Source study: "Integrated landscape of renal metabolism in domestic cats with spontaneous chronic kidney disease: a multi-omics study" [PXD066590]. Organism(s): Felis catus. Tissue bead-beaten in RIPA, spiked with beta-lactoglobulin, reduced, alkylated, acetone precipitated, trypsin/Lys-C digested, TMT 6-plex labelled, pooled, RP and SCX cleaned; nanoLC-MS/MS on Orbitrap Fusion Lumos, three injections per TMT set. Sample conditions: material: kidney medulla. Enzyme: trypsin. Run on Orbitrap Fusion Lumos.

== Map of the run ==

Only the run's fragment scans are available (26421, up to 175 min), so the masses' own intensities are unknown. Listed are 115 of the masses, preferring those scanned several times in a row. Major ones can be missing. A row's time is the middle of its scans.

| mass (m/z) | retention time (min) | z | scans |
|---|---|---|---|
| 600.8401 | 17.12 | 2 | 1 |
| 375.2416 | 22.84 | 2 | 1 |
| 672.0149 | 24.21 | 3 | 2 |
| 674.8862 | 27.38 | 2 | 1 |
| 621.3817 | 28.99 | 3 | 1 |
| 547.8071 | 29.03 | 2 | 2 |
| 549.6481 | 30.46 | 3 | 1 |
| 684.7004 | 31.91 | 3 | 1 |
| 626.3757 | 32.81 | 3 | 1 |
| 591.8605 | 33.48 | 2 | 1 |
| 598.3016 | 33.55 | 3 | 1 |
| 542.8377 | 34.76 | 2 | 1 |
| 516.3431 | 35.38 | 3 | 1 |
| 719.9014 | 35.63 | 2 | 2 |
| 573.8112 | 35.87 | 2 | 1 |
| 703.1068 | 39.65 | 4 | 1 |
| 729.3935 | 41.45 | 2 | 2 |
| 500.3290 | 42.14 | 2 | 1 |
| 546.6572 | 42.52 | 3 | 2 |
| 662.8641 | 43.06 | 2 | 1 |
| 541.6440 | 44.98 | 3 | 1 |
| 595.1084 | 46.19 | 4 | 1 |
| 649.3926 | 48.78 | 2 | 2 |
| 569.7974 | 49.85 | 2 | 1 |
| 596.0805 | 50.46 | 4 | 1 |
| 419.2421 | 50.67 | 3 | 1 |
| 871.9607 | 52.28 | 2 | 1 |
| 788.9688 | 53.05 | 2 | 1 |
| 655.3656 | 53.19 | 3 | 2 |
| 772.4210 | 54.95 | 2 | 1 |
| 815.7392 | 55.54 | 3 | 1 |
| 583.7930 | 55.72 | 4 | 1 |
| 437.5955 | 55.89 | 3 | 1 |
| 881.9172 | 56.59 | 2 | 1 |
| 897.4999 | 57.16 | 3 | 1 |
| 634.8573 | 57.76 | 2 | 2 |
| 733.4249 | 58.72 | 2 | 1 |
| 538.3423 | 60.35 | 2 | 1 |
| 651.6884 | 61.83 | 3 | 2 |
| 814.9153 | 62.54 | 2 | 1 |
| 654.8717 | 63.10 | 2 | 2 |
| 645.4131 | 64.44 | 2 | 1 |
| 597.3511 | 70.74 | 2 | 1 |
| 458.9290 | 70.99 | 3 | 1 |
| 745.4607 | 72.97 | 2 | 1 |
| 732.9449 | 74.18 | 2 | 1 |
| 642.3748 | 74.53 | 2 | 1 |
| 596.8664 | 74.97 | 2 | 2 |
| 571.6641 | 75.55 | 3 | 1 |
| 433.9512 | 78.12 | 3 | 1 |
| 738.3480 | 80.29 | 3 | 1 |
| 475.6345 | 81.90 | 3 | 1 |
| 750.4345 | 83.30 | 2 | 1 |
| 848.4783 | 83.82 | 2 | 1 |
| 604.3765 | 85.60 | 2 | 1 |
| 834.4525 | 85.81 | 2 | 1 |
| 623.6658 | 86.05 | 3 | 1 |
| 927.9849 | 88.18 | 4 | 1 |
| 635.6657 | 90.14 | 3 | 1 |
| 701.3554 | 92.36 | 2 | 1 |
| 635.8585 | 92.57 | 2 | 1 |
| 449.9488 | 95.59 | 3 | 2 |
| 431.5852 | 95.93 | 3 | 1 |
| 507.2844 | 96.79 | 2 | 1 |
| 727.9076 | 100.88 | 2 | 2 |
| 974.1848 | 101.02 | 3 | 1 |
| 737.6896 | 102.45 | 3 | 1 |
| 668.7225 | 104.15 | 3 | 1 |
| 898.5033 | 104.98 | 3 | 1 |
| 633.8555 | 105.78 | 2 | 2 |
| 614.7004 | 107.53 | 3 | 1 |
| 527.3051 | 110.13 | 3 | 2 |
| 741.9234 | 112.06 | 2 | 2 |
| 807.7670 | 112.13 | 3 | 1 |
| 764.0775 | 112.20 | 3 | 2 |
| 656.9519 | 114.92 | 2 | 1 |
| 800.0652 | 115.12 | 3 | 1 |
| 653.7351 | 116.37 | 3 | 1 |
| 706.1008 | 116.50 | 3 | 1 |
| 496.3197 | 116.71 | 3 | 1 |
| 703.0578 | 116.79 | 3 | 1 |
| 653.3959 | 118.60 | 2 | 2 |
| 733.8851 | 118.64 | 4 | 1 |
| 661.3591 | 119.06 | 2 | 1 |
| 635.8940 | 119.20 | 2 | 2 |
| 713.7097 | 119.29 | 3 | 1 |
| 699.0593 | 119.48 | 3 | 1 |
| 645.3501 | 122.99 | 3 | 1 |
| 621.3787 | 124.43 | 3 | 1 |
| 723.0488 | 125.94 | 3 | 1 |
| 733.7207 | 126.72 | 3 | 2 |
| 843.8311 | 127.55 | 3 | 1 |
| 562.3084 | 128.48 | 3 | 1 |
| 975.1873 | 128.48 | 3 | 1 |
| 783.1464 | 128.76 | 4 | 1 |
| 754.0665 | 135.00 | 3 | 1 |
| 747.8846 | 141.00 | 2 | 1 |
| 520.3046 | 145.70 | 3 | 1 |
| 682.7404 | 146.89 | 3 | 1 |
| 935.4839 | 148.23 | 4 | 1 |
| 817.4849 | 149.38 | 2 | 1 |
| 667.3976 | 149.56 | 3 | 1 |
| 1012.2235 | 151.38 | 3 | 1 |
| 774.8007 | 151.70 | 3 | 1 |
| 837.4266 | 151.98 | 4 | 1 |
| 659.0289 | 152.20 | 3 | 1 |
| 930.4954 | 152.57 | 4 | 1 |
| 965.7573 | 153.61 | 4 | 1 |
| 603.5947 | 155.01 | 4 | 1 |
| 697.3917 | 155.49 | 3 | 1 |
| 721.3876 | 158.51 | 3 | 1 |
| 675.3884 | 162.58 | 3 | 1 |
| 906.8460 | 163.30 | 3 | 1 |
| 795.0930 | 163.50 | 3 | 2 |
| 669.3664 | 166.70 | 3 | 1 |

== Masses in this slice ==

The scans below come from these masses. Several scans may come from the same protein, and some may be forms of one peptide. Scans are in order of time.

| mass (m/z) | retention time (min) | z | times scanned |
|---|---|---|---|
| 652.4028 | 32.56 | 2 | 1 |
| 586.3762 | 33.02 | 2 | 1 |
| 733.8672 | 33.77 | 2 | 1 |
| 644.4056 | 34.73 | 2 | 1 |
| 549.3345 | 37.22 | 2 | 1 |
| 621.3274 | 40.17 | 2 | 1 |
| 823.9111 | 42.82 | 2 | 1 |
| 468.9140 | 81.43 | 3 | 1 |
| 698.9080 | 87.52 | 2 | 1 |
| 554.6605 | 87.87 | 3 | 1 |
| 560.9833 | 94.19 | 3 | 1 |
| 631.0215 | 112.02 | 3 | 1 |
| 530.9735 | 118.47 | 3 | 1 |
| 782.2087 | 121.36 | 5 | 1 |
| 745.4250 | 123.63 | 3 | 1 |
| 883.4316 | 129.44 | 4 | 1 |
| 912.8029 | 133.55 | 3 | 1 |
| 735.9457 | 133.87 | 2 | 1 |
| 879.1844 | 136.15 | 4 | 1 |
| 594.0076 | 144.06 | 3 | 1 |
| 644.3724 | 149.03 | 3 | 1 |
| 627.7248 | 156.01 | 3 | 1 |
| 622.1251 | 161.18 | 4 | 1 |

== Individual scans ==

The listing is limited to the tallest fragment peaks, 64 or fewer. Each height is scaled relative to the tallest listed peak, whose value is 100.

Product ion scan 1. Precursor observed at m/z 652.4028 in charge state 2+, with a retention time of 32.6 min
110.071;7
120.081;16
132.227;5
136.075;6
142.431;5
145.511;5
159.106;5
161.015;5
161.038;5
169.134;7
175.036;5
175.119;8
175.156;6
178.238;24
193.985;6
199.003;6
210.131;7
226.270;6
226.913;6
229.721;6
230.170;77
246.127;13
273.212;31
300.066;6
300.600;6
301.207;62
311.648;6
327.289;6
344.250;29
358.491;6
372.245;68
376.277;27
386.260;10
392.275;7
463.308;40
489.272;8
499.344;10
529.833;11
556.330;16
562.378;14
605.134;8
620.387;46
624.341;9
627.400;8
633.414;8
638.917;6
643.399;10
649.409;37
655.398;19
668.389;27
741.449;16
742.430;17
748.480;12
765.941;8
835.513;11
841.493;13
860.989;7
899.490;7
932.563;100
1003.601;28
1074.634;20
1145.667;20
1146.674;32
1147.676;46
Explained peaks:
  376.277 y1 +K[+229.1629]
  463.308 y2 +S
  562.378 y3 +V
  649.409 y4 +S
  748.480 y5 +V
  835.513 y6 +S
  932.563 y7 +P
  1003.601 y8 +A
  301.207 b1 +[+229.1629]-A
  372.245 b2 +A
  556.330 b4 +PS
  655.398 b5 +V
  742.430 b6 +S
  841.493 b7 +V
  273.212 a1
  344.250 a2
  627.400 a5
  643.399 precursor-H2O²⁺
  230.170 cleaved tag
Shortlist: {"[+229.1629]-AAPSVSVSK[+229.1629]": "99%"}

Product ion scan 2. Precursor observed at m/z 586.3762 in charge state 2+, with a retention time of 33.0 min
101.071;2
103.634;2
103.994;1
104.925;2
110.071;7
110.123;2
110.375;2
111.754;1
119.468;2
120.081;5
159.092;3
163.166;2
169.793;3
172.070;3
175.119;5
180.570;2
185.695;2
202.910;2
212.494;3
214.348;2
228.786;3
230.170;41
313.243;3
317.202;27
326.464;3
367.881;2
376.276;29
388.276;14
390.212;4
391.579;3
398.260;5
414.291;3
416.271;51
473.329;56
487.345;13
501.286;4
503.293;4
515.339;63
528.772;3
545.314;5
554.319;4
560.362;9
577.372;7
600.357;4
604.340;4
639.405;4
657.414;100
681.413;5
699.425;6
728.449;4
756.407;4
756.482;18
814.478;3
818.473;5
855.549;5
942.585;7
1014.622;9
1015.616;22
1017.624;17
Explained peaks:
  376.276 y1 +K[+229.1629]
  473.329 y2 +P
  560.362 y3 +S
  657.414 y4 +P
  728.449 y5 +A
  515.339 b3 +[+229.1629]-TLA
  699.425 b5 +PS
  639.405 y4-H2O
  681.413 b5-H2O
  487.345 a3
  577.372 precursor-H2O²⁺
  230.170 cleaved tag
Shortlist: {"[+229.1629]-TLAPSPK[+229.1629]": "80%", "something else": "20%"}

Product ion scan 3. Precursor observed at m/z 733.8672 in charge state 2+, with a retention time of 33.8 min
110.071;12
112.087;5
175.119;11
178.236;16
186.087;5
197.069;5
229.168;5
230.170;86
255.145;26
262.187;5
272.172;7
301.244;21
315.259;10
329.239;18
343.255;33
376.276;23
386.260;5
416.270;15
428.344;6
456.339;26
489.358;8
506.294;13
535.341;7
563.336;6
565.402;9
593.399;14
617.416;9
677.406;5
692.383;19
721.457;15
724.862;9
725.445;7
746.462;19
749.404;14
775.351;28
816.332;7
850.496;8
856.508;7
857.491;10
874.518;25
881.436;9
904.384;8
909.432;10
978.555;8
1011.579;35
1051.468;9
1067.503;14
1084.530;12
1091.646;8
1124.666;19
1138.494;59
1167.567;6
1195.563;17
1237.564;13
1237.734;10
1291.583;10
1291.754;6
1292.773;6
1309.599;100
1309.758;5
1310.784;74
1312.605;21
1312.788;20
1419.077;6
Explained peaks:
  175.119 y1 +R
  272.172 y2 +P
  775.351 y7
  1051.468 y9 +FE
  1138.494 y10 +S
  329.239 b1 +[+229.1629]-V
  416.270 b2 +S
  563.336 b3 +F
  692.383 b4 +E
  749.404 b5 +G
  909.432 b6 +C[+57.0215]
  1067.503 b8 +TG
  1195.563 b9 +Q
  255.145 y2-NH3
  301.244 a1
  535.341 a3
  881.436 a6
  1167.567 a9
  724.862 precursor-H2O²⁺
  112.087 imm R-NH3
  230.170 cleaved tag
Shortlist: {"[+229.1629]-VSFEGC[+57.0215]TGQPR": "99%"}

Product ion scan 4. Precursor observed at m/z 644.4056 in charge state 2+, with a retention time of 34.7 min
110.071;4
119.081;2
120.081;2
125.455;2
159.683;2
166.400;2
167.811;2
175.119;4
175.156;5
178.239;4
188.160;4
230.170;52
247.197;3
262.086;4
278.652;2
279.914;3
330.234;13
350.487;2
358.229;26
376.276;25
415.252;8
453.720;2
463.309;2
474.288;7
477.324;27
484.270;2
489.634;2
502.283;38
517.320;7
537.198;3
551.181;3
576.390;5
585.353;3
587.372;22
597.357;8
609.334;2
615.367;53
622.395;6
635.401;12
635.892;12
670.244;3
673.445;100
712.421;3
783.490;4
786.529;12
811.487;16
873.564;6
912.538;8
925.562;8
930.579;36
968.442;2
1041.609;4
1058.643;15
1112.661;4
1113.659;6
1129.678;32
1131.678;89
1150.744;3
Explained peaks:
  376.276 y1 +K[+229.1629]
  477.324 y2 +T
  576.390 y3 +V
  673.445 y4 +P
  786.529 y5 +L
  873.564 y6 +S
  930.579 y7 +G
  358.229 b1 +[+229.1629]-Q
  415.252 b2 +G
  502.283 b3 +S
  615.367 b4 +L
  712.421 b5 +P
  811.487 b6 +V
  912.538 b7 +T
  484.270 b3-H2O
  597.357 b4-H2O
  330.234 a1
  474.288 a3
  587.372 a4
  783.490 a6
  635.401 precursor-H2O²⁺
  635.892 precursor-NH3²⁺
  230.170 cleaved tag
Shortlist: {"[+229.1629]-QGSLPVTK[+229.1629]": "99%"}

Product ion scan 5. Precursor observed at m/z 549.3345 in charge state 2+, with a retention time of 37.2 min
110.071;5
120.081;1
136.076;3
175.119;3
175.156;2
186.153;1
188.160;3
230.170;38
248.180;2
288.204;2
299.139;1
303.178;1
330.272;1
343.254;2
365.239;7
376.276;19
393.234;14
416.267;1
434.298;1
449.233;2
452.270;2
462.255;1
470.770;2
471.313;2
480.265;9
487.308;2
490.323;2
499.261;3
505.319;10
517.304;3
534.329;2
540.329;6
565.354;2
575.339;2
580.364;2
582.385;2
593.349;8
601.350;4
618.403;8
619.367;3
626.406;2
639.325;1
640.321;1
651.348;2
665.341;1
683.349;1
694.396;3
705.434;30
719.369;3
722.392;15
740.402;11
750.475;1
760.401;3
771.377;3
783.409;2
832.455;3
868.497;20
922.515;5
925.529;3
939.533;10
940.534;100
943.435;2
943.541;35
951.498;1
Explained peaks: none
Shortlist: no confident match

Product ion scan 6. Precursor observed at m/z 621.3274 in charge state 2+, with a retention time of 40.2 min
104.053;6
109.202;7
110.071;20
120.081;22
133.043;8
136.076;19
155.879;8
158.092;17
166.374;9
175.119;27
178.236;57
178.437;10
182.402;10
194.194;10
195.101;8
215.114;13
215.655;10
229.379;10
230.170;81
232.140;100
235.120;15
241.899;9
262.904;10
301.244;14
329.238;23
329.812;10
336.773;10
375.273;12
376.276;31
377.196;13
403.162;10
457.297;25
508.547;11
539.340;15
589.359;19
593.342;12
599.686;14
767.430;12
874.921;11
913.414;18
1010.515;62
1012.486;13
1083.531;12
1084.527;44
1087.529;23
Explained peaks:
  175.119 y1 +R
  232.140 y2 +G
  913.414 y7
  329.238 b1 +[+229.1629]-V
  457.297 b2 +Q
  767.430 b4 +YF
  1010.515 b6 +QD
  158.092 y1-NH3
  215.114 y2-NH3
  301.244 a1
  120.081 imm F
  136.076 imm Y
  230.170 cleaved tag
Shortlist: {"[+229.1629]-VQYFQDGR": "98%"}

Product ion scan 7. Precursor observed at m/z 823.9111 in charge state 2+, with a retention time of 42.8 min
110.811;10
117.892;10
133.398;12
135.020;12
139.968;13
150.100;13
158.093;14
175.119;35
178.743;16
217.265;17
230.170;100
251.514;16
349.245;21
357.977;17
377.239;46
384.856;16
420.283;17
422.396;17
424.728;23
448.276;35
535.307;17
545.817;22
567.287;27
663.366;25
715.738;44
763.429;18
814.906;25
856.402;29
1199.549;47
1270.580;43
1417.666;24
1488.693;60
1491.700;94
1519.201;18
Explained peaks:
  175.119 y1 +R
  567.287 y5
  856.402 y8 +GMT
  1199.549 y11 +SQQ
  1270.580 y12 +A
  377.239 b1 +[+229.1629]-F
  448.276 b2 +A
  535.307 b3 +S
  663.366 b4 +Q
  158.093 y1-NH3
  349.245 a1
  420.283 a2
  814.906 precursor-H2O²⁺
  230.170 cleaved tag
Shortlist: {"[+229.1629]-FASQQGMTAYGTR": "99%"}

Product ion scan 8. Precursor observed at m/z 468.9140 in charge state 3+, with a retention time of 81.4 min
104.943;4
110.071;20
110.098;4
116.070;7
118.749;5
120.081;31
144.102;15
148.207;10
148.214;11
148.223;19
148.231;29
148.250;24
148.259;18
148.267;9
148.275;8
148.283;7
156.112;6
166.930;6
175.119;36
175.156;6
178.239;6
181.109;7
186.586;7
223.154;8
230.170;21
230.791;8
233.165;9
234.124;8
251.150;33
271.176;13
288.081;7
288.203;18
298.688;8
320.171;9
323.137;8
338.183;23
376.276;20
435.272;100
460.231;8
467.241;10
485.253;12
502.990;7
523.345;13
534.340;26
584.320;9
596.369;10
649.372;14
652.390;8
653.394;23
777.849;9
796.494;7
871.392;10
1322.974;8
Explained peaks: none
Shortlist: not identified

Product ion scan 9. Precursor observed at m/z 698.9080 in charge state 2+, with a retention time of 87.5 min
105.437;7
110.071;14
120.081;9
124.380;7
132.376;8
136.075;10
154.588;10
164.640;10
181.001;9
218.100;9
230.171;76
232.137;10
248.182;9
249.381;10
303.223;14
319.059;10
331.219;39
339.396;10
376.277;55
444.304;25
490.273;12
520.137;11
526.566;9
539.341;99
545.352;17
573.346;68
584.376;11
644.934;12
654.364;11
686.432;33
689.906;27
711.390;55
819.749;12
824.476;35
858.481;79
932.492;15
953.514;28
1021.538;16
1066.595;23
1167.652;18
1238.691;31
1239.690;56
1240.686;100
Explained peaks:
  376.277 y1 +K[+229.1629]
  539.341 y2 +Y
  654.364 y3 +D
  711.390 y4 +G
  824.476 y5 +L
  953.514 y6 +E
  1066.595 y7 +L
  331.219 b1 +[+229.1629]-T
  444.304 b2 +L
  573.346 b3 +E
  686.432 b4 +L
  858.481 b6 +GD
  1021.538 b7 +Y
  303.223 a1
  545.352 a3
  689.906 precursor-H2O²⁺
  136.075 imm Y
  230.171 cleaved tag
Shortlist: {"[+229.1629]-TLELGDYK[+229.1629]": "99%"}

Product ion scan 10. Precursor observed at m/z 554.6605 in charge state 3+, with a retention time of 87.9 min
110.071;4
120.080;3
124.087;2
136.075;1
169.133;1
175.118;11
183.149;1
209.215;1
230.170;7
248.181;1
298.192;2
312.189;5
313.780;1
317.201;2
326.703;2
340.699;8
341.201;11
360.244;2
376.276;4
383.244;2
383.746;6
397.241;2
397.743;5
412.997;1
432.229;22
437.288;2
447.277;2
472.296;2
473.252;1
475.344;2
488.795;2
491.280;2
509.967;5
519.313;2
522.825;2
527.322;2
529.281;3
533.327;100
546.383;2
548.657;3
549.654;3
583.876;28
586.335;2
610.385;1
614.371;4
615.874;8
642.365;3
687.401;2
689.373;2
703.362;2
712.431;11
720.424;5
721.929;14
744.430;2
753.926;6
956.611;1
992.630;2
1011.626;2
Explained peaks:
  175.118 y1 +R
  437.288 y5²⁺
  615.874 y8²⁺ +PIM[+15.9949]
  317.201 b1 +[+229.1629]-S
  432.229 b2 +D
  529.281 b3 +P
  642.365 b4 +I
  744.430 b9²⁺
  956.611 y6-CH4SO
  583.876 y8-CH4SO²⁺
  614.371 a4
  533.327 precursor-CH4SO³⁺
  548.657 precursor-H2O³⁺
  230.170 cleaved tag
Shortlist: {"[+229.1629]-SDPIM[+15.9949]LLK[+229.1629]DR": "98%"}

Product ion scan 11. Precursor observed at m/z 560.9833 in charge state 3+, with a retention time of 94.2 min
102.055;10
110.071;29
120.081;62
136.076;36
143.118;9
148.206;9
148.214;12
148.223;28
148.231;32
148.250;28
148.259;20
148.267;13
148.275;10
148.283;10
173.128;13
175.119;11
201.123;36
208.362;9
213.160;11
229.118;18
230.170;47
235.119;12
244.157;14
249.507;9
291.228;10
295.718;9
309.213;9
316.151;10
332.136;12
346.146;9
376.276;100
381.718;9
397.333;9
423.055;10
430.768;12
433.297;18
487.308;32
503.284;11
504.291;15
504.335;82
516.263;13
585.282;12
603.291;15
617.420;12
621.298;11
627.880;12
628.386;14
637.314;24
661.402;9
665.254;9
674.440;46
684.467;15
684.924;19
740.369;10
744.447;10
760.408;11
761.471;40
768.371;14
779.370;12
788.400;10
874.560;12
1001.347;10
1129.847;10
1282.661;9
Explained peaks:
  376.276 y1 +K[+229.1629]
  504.335 y2 +Q
  617.420 y3 +L
  309.213 y3²⁺
  674.440 y4 +G
  761.471 y5 +S
  874.560 y6 +L
  229.118 b2 +VE
  316.151 b3 +S
  516.263 b5 +LS
  487.308 y2-NH3
  244.157 y2-NH3²⁺
  744.447 y5-NH3
  201.123 a2
  102.055 imm E
  136.076 imm Y
  230.170 cleaved tag
Shortlist: {"VESLSYQLSGLQK[+229.1629]": "99%"}

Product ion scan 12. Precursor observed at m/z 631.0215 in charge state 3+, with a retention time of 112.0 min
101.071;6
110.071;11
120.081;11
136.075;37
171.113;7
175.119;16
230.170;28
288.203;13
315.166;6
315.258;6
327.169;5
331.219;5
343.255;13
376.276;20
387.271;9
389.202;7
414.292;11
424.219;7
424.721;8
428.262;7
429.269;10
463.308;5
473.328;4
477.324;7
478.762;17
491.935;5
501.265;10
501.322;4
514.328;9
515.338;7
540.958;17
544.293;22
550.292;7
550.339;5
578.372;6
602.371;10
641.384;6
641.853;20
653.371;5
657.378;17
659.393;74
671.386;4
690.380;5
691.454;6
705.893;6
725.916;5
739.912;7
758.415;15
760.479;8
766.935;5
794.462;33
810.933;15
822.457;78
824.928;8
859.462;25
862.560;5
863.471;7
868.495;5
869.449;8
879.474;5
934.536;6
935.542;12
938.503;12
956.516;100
Explained peaks:
  175.119 y1 +R
  288.203 y2 +L
  387.271 y3 +V
  758.415 y6 +QQD
  859.462 y7 +T
  956.516 y8 +P
  478.762 y8²⁺
  343.255 b1 +[+229.1629]-I
  414.292 b2 +A
  515.338 b3 +T
  602.371 b4 +S
  659.393 b5 +G
  822.457 b6 +Y
  935.542 b7 +L
  938.503 y8-H2O
  641.384 b5-H2O
  315.258 a1
  794.462 a6
  327.169 internal PTQ
  101.071 imm Q
  136.075 imm Y
  230.170 cleaved tag
Shortlist: {"[+229.1629]-IATSGYLPTQQDVLR": "99%"}

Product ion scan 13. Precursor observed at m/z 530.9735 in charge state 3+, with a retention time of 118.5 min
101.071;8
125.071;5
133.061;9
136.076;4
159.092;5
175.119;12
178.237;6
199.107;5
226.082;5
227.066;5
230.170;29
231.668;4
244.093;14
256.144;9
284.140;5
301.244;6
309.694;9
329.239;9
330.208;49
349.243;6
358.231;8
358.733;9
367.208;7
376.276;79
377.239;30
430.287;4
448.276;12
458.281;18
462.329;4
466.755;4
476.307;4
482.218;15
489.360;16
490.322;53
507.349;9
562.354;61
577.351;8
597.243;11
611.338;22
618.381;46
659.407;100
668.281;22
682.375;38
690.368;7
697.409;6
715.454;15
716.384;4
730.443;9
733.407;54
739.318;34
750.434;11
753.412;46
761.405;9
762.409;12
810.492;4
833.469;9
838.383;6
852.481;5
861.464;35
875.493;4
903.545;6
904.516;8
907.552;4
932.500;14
Explained peaks:
  376.276 y1 +K[+229.1629]
  562.354 y2 +W
  659.407 y3 +P
  330.208 y3²⁺
  730.443 y4 +A
  377.239 b1 +[+229.1629]-F
  490.322 b2 +L
  618.381 b3 +Q
  733.407 b4 +D
  861.464 b5 +Q
  932.500 b6 +A
  716.384 b4-NH3
  349.243 a1
  462.329 a2
  833.469 a5
  244.093 internal QD
  256.144 internal PW-CO
  284.140 internal PW
  101.071 imm Q
  159.092 imm W
  230.170 cleaved tag
Shortlist: {"[+229.1629]-FLQDQAPWK[+229.1629]": "99%"}
Probable second peptide in the scan: [+229.1629]-AFYAAVAADC[+57.0215]FR, charge 3, m/z 530.94; its peaks: y1 175.119, b2 448.276, y3 482.218, y4 597.243, b3 611.338, y5 668.281, b4 682.375, y6 739.318, b5 753.412, y7 838.383, b6 852.481

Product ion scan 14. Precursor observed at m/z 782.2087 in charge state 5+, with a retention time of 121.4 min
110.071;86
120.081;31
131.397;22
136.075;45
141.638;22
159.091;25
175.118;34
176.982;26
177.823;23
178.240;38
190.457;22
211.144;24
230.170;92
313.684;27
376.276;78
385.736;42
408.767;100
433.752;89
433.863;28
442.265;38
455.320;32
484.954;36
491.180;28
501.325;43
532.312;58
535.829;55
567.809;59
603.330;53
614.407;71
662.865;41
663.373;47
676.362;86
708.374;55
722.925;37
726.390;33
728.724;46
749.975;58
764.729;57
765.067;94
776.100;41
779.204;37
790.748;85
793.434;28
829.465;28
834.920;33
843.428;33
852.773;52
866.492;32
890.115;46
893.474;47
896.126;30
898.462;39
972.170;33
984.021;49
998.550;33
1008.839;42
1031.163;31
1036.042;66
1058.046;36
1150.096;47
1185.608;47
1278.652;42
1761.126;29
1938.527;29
Explained peaks:
  175.118 y1 +R
  408.767 y5²⁺
  1036.042 y15²⁺
  728.724 y16³⁺ +L
  1150.096 y17²⁺ +D
  1185.608 y18²⁺ +A
  790.748 y18³⁺
  1278.652 y19²⁺ +W
  852.773 y19³⁺
  501.325 b3 +[+229.1629]-AVT
  614.407 b4 +L
  866.492 b6 +HD
  433.752 b6²⁺
  676.362 b11²⁺
  1031.163 b25³⁺
  984.021 y14-NH3²⁺
  567.809 b9-H2O²⁺
  603.330 b10-H2O²⁺
  110.071 imm H
  120.081 imm F
  136.075 imm Y
  159.091 imm W
  230.170 cleaved tag
Shortlist: {"[+229.1629]-AVTLHDQGTAQWADLSSQFYLREEDIGK[+229.1629]NR": "90%"}

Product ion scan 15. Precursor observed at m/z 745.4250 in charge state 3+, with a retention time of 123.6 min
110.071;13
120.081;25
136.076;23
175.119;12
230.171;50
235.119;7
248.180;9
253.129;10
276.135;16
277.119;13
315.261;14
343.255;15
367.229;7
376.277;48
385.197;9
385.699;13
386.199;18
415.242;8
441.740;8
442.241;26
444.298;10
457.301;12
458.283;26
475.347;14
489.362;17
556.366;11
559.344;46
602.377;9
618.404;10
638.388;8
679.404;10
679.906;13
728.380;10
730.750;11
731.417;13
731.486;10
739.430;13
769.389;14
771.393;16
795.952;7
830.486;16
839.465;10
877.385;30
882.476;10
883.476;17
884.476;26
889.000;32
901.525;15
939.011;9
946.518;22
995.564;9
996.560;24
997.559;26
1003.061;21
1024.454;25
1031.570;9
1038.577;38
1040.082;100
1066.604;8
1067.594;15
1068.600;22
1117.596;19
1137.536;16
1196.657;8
Explained peaks:
  376.277 y1 +K[+229.1629]
  489.362 y2 +L
  618.404 y3 +E
  731.486 y4 +L
  444.298 y5²⁺ +R
  559.344 y7²⁺ +TE
  795.952 y12²⁺
  839.465 y13²⁺ +S
  889.000 y14²⁺ +V
  946.518 y15²⁺ +D
  343.255 b1 +[+229.1629]-L
  458.283 b2 +D
  731.417 b5 +VSS
  830.486 b6 +V
  901.525 b7 +A
  1117.596 b9 +TD
  315.261 a1
  739.430 precursor-H2O³⁺
  230.171 cleaved tag
Shortlist: {"[+229.1629]-LDVSSVATDTERLELK[+229.1629]": "99%"}

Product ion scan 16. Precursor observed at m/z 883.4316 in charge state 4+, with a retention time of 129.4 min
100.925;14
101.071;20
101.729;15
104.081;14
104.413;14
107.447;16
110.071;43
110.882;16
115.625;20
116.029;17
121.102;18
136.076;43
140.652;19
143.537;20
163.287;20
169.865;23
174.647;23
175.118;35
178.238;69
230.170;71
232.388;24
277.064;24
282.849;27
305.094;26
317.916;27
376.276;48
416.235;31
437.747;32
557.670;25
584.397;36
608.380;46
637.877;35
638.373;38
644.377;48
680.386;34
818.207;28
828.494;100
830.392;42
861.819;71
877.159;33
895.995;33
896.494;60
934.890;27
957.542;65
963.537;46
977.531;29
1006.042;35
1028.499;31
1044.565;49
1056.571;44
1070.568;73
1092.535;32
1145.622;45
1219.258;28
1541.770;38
Explained peaks:
  175.118 y1 +R
  644.377 y5
  828.494 y7 +AI
  957.542 y8 +E
  1044.565 y9 +S
  1145.622 y10 +T
  584.397 b4
  830.392 b13²⁺
  101.071 imm Q
  110.071 imm H
  230.170 cleaved tag
Shortlist: {"[+229.1629]-AVLASM[+15.9949]DNENMHTPDIGGQGTTSEAIQDIIR with an M+1 precursor": "65%", "[+229.1629]-AVLASMDNENM[+15.9949]HTPDIGGQGTTSEAIQDIIR with an M+1 precursor": "15%", "something else": "20%"}
Same sequence; the site is what is uncertain.

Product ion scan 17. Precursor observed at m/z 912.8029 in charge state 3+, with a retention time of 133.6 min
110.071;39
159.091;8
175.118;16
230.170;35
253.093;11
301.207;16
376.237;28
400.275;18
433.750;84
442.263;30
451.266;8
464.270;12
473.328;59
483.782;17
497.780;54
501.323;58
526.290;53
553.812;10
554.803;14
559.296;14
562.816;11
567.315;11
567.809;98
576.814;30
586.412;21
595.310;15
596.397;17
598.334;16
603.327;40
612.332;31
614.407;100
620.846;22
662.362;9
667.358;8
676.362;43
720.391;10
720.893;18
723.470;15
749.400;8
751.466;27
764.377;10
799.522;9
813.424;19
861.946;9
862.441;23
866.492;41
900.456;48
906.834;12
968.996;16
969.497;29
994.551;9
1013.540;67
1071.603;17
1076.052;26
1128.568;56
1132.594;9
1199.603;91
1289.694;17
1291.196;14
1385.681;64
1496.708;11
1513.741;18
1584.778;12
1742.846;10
Against scan 14, the neutral mass is about 1170.62 Da lighter. Recurring here: scan 14's b3, b4, b6, b6²⁺, b11²⁺ and y1.
Explained peaks:
  175.118 y1 +R
  451.266 y3 +YL
  598.334 y4 +F
  813.424 y6 +SQ
  900.456 y7 +S
  1013.540 y8 +L
  1128.568 y9 +D
  1199.603 y10 +A
  1385.681 y11 +W
  1513.741 y12 +Q
  1584.778 y13 +A
  1742.846 y15 +GT
  301.207 b1 +[+229.1629]-A
  400.275 b2 +V
  501.323 b3 +T
  614.407 b4 +L
  751.466 b5 +H
  376.237 b5²⁺
  866.492 b6 +D
  433.750 b6²⁺
  994.551 b7 +Q
  497.780 b7²⁺
  526.290 b8²⁺ +G
  576.814 b9²⁺ +T
  612.332 b10²⁺ +A
  676.362 b11²⁺ +Q
  862.441 b14²⁺ +WAD
  1496.708 y12-NH3
  596.397 b4-H2O
  567.809 b9-H2O²⁺
  603.327 b10-H2O²⁺
  667.358 b11-H2O²⁺
  473.328 a3
  586.412 a4
  723.470 a5
  253.093 internal HD
  110.071 imm H
  159.091 imm W
  230.170 cleaved tag
Shortlist: {"[+229.1629]-AVTLHDQGTAQWADLSSQFYLR": "99%"}

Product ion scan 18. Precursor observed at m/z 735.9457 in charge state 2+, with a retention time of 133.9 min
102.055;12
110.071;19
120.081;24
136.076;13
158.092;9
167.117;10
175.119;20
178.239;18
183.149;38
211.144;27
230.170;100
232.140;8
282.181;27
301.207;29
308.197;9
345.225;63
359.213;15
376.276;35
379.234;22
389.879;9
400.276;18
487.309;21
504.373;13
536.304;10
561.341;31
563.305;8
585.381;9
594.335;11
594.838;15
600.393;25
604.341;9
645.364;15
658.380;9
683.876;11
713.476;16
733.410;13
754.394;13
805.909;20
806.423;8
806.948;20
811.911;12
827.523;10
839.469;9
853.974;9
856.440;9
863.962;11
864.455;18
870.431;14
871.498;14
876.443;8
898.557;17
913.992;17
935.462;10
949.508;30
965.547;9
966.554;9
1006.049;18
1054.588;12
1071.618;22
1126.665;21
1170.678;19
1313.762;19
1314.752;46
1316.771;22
Explained peaks:
  175.119 y1 +R
  232.140 y2 +G
  345.225 y3 +I
  871.498 y8
  1071.618 y10 +SL
  1170.678 y11 +V
  301.207 b1 +[+229.1629]-A
  400.276 b2 +V
  487.309 b3 +S
  600.393 b4 +L
  713.476 b5 +I
  827.523 b6 +N
  898.557 b7 +A
  1126.665 b9 +ID
  158.092 y1-NH3
  1054.588 y10-NH3
  230.170 cleaved tag
Shortlist: {"[+229.1629]-AVSLINAIDIGR": "99%"}

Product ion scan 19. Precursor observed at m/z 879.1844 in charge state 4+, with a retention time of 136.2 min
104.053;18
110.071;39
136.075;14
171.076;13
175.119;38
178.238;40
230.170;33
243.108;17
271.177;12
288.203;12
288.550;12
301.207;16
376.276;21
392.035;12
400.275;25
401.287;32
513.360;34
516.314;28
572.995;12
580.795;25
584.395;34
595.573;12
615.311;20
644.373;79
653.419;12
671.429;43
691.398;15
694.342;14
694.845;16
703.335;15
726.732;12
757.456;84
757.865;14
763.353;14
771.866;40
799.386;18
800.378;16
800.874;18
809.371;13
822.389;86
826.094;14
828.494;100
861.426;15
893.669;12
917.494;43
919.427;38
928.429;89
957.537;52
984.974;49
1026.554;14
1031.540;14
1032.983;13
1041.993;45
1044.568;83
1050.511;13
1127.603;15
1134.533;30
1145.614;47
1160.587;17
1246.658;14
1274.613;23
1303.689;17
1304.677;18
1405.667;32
Explained peaks:
  175.119 y1 +R
  288.203 y2 +I
  401.287 y3 +I
  516.314 y4 +D
  644.373 y5 +Q
  757.456 y6 +I
  828.494 y7 +A
  957.537 y8 +E
  1044.568 y9 +S
  1145.614 y10 +T
  1246.658 y11 +T
  1303.689 y12 +G
  301.207 b1 +[+229.1629]-A
  400.275 b2 +V
  513.360 b3 +L
  584.395 b4 +A
  671.429 b5 +S
  917.494 b7 +MD
  1031.540 b8 +N
  1160.587 b9 +E
  1274.613 b10 +N
  1405.667 b11 +M
  771.866 b12²⁺ +H
  822.389 b13²⁺ +T
  928.429 b15²⁺ +PD
  984.974 b16²⁺ +I
  1041.993 b18²⁺ +GG
  1134.533 b20²⁺ +QG
  271.177 y2-NH3
  1026.554 y9-H2O
  1127.603 y10-H2O
  653.419 b5-H2O
  763.353 b12-NH3²⁺
  919.427 b15-H2O²⁺
  1032.983 b18-H2O²⁺
  243.108 internal GGQ
  104.053 imm M
  110.071 imm H
  230.170 cleaved tag
Shortlist: {"[+229.1629]-AVLASMDNENMHTPDIGGQGTTSEAIQDIIR": "99%"}

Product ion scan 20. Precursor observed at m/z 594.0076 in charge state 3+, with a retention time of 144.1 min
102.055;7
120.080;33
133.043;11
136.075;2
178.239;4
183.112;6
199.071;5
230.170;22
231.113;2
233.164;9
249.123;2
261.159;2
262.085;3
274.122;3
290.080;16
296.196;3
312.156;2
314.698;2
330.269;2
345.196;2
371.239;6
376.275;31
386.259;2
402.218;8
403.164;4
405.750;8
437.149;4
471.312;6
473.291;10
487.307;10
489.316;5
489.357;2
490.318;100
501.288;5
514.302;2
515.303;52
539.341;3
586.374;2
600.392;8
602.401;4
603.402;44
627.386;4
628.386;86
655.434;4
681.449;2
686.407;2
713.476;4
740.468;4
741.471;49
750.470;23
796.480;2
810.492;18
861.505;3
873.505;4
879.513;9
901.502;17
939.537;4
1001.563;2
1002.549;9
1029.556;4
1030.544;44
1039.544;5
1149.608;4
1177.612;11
Explained peaks:
  376.275 y1 +K[+229.1629]
  490.318 y2 +N
  603.402 y3 +I
  750.470 y4 +F
  879.513 y5 +E
  1039.544 y6 +C[+57.0215]
  345.196 b1 +[+229.1629]-D
  402.218 b2 +G
  515.303 b3 +I
  628.386 b4 +I
  741.471 b5 +L
  901.502 b6 +C[+57.0215]
  1030.544 b7 +E
  1177.612 b8 +F
  473.291 y2-NH3
  586.374 y3-NH3
  861.505 y5-H2O
  487.307 a3
  600.392 a4
  713.476 a5
  873.505 a6
  1002.549 a7
  233.164 internal FI-CO
  261.159 internal FI
  262.085 internal C[+57.0215]E-CO
  274.122 internal LC[+57.0215]
  290.080 internal C[+57.0215]E
  403.164 internal LC[+57.0215]E
  437.149 internal C[+57.0215]EF
  102.055 imm E
  120.080 imm F
  133.043 imm C(cam)
  230.170 cleaved tag
Shortlist: {"[+229.1629]-DGIILC[+57.0215]EFINK[+229.1629]": "99%"}

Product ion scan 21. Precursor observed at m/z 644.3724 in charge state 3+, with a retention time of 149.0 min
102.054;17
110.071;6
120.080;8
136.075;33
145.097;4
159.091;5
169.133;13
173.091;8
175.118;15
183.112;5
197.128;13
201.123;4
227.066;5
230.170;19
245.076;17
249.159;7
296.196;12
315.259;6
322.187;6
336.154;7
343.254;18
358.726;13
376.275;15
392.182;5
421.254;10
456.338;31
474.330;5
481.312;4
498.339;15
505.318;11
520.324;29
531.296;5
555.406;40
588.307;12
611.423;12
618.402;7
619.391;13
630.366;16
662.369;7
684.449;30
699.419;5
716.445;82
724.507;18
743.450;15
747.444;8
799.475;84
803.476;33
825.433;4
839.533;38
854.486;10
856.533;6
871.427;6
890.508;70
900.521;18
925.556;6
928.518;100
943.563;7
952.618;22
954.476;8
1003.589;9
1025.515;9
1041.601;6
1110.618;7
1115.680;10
Explained peaks:
  175.118 y1 +R
  322.187 y2 +F
  421.254 y3 +V
  520.324 y4 +V
  619.391 y5 +V
  716.445 y6 +P
  358.726 y6²⁺
  803.476 y7 +S
  890.508 y8 +S
  1003.589 y9 +L
  343.254 b1 +[+229.1629]-I
  456.338 b2 +L
  555.406 b3 +V
  684.449 b4 +E
  799.475 b5 +D
  928.518 b6 +E
  1041.601 b7 +L
  699.419 y6-NH3
  1110.618 b8-H2O
  315.259 a1
  900.521 a6
  169.133 internal PV-CO
  183.112 internal LS-H2O
  197.128 internal PV
  201.123 internal LS
  227.066 internal ED-H2O
  245.076 internal ED
  296.196 internal PVV
  102.054 imm E
  120.080 imm F
  230.170 cleaved tag
Shortlist: {"[+229.1629]-ILVEDELSSPVVVFR": "99%"}

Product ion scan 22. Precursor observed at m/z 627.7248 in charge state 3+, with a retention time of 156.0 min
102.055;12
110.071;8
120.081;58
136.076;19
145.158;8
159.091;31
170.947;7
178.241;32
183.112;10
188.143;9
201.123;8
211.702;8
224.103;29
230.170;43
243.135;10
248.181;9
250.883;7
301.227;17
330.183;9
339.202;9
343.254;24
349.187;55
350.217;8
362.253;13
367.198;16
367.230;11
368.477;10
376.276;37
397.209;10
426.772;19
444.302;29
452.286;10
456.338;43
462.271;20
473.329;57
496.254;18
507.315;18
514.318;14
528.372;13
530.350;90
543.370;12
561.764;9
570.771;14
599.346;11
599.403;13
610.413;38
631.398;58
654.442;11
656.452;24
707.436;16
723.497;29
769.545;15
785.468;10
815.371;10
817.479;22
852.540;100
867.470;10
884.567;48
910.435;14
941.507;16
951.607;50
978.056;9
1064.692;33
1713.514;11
Explained peaks:
  376.276 y1 +K[+229.1629]
  473.329 y2 +P
  530.350 y3 +G
  631.398 y4 +T
  817.479 y5 +W
  343.254 b1 +[+229.1629]-L
  456.338 b2 +L
  610.413 b4 +PG
  723.497 b5 +I
  852.540 b6 +E
  951.607 b7 +V
  1064.692 b8 +L
  243.135 internal IE
  397.209 internal PGIE
  102.055 imm E
  159.091 imm W
  230.170 cleaved tag
Shortlist: {"[+229.1629]-LLPGIEVLWTGPK[+229.1629]": "99%"}

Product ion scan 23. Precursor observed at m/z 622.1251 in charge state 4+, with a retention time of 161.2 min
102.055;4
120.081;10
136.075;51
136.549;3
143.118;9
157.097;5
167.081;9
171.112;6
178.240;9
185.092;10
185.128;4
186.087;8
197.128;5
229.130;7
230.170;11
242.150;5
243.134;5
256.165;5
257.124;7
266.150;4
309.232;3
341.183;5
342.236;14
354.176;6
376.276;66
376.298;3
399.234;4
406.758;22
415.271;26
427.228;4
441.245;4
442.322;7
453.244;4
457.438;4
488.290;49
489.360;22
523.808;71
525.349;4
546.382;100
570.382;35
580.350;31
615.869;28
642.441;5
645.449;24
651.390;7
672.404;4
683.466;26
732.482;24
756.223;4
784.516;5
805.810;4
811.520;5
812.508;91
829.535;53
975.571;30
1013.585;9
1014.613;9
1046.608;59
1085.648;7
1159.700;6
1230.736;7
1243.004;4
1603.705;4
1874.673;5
Explained peaks:
  376.276 y1 +K[+229.1629]
  489.360 y2 +I
  546.382 y3 +G
  645.449 y4 +V
  732.482 y5 +S
  829.535 y6 +P
  415.271 y6²⁺
  1014.613 y9 +GGA
  1085.648 y10 +A
  442.322 b2 +[+229.1629]-LV
  570.382 b3 +Q
  683.466 b4 +I
  812.508 b5 +E
  975.571 b6 +Y
  1046.608 b7 +A
  1159.700 b8 +L
  1230.736 b9 +A
  811.520 y6-H2O
  406.758 y6-NH3²⁺
  1013.585 y19-H2O²⁺
  784.516 a5
  143.118 internal AV-CO
  157.097 internal VG
  167.081 internal PS-H2O
  171.112 internal AV
  185.092 internal PS
  185.128 internal AL
  186.087 internal AGG
  242.150 internal QI
  243.134 internal IE
  256.165 internal ALA
  257.124 internal AGGA
  341.183 internal PSVG
  102.055 imm E
  136.075 imm Y
  230.170 cleaved tag
Shortlist: {"[+229.1629]-LVQIEYALAAVAGGAPSVGIK[+229.1629]": "99%"}

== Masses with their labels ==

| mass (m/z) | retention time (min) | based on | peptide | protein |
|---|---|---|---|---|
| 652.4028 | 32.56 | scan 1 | [+229.1629]-AAPSVSVSK[+229.1629] | LRBA |
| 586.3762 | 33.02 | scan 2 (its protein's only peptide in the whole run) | [+229.1629]-TLAPSPK[+229.1629] (uncertain) | BUB1, if the peptide is right (rests on one peptide) |
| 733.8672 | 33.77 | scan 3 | [+229.1629]-VSFEGC[+57.0215]TGQPR | CDH1 |
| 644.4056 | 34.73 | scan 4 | [+229.1629]-QGSLPVTK[+229.1629] | DAB2 |
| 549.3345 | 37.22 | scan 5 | unknown | - |
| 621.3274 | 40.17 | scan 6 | [+229.1629]-VQYFQDGR | FCGR3A |
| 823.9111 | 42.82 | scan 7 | [+229.1629]-FASQQGMTAYGTR | CNN1 |
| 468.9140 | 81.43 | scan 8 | unknown | - |
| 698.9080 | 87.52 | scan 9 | [+229.1629]-TLELGDYK[+229.1629] | CDH1 |
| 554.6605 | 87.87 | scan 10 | [+229.1629]-SDPIM[+15.9949]LLK[+229.1629]DR | PDHA1 |
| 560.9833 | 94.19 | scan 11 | VESLSYQLSGLQK[+229.1629] | LMNB2 |
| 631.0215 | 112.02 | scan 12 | [+229.1629]-IATSGYLPTQQDVLR | GNA11 |
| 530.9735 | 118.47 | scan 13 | [+229.1629]-FLQDQAPWK[+229.1629] | NDUFB6 |
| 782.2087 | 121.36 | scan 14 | [+229.1629]-AVTLHDQGTAQWADLSSQFYLREEDIGK[+229.1629]NR | UBA1 |
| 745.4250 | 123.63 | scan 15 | [+229.1629]-LDVSSVATDTERLELK[+229.1629] | LRBA |
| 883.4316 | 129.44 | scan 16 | [+229.1629]-AVLASM[+15.9949]DNENMHTPDIGGQGTTSEAIQDIIR with an M+1 precursor (uncertain) | IDH3G, if the peptide is right |
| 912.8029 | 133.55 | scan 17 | [+229.1629]-AVTLHDQGTAQWADLSSQFYLR | UBA1 |
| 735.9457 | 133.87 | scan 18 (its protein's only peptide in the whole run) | [+229.1629]-AVSLINAIDIGR | COMMD10 (rests on one peptide) |
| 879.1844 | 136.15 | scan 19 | [+229.1629]-AVLASMDNENMHTPDIGGQGTTSEAIQDIIR | IDH3G |
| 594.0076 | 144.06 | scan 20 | [+229.1629]-DGIILC[+57.0215]EFINK[+229.1629] | CNN1 |
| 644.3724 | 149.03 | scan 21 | [+229.1629]-ILVEDELSSPVVVFR | PDXDC1 |
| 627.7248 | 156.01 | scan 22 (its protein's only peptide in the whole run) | [+229.1629]-LLPGIEVLWTGPK[+229.1629] | OGA (rests on one peptide) |
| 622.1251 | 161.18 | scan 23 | [+229.1629]-LVQIEYALAAVAGGAPSVGIK[+229.1629] | PSMA2 |

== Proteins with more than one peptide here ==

- Scans 1 and 15: 2 peptides of LPS responsive beige-like anchor protein (LRBA, A0ABI7YHW0). These scans cover residues 1242-1257 and 1668-1676 of its 2871 residues.
- Scans 3 and 9: 2 peptides of Cadherin-1 (CDH1, A0ABI7W4I5). These scans cover residues 34-44 and 634-641 of its 860 residues.
- Scans 7 and 20: 2 peptides of Calponin (CNN1, A0ABI7ZVX9). These scans cover residues 54-64 and 171-183 of its 295 residues.
- Scans 14 and 17: 2 peptides of Ubiquitin-like modifier-activating enzyme 1 (UBA1, A0ABI7WAR7). These scans cover residues 112-141 of its 1072 residues.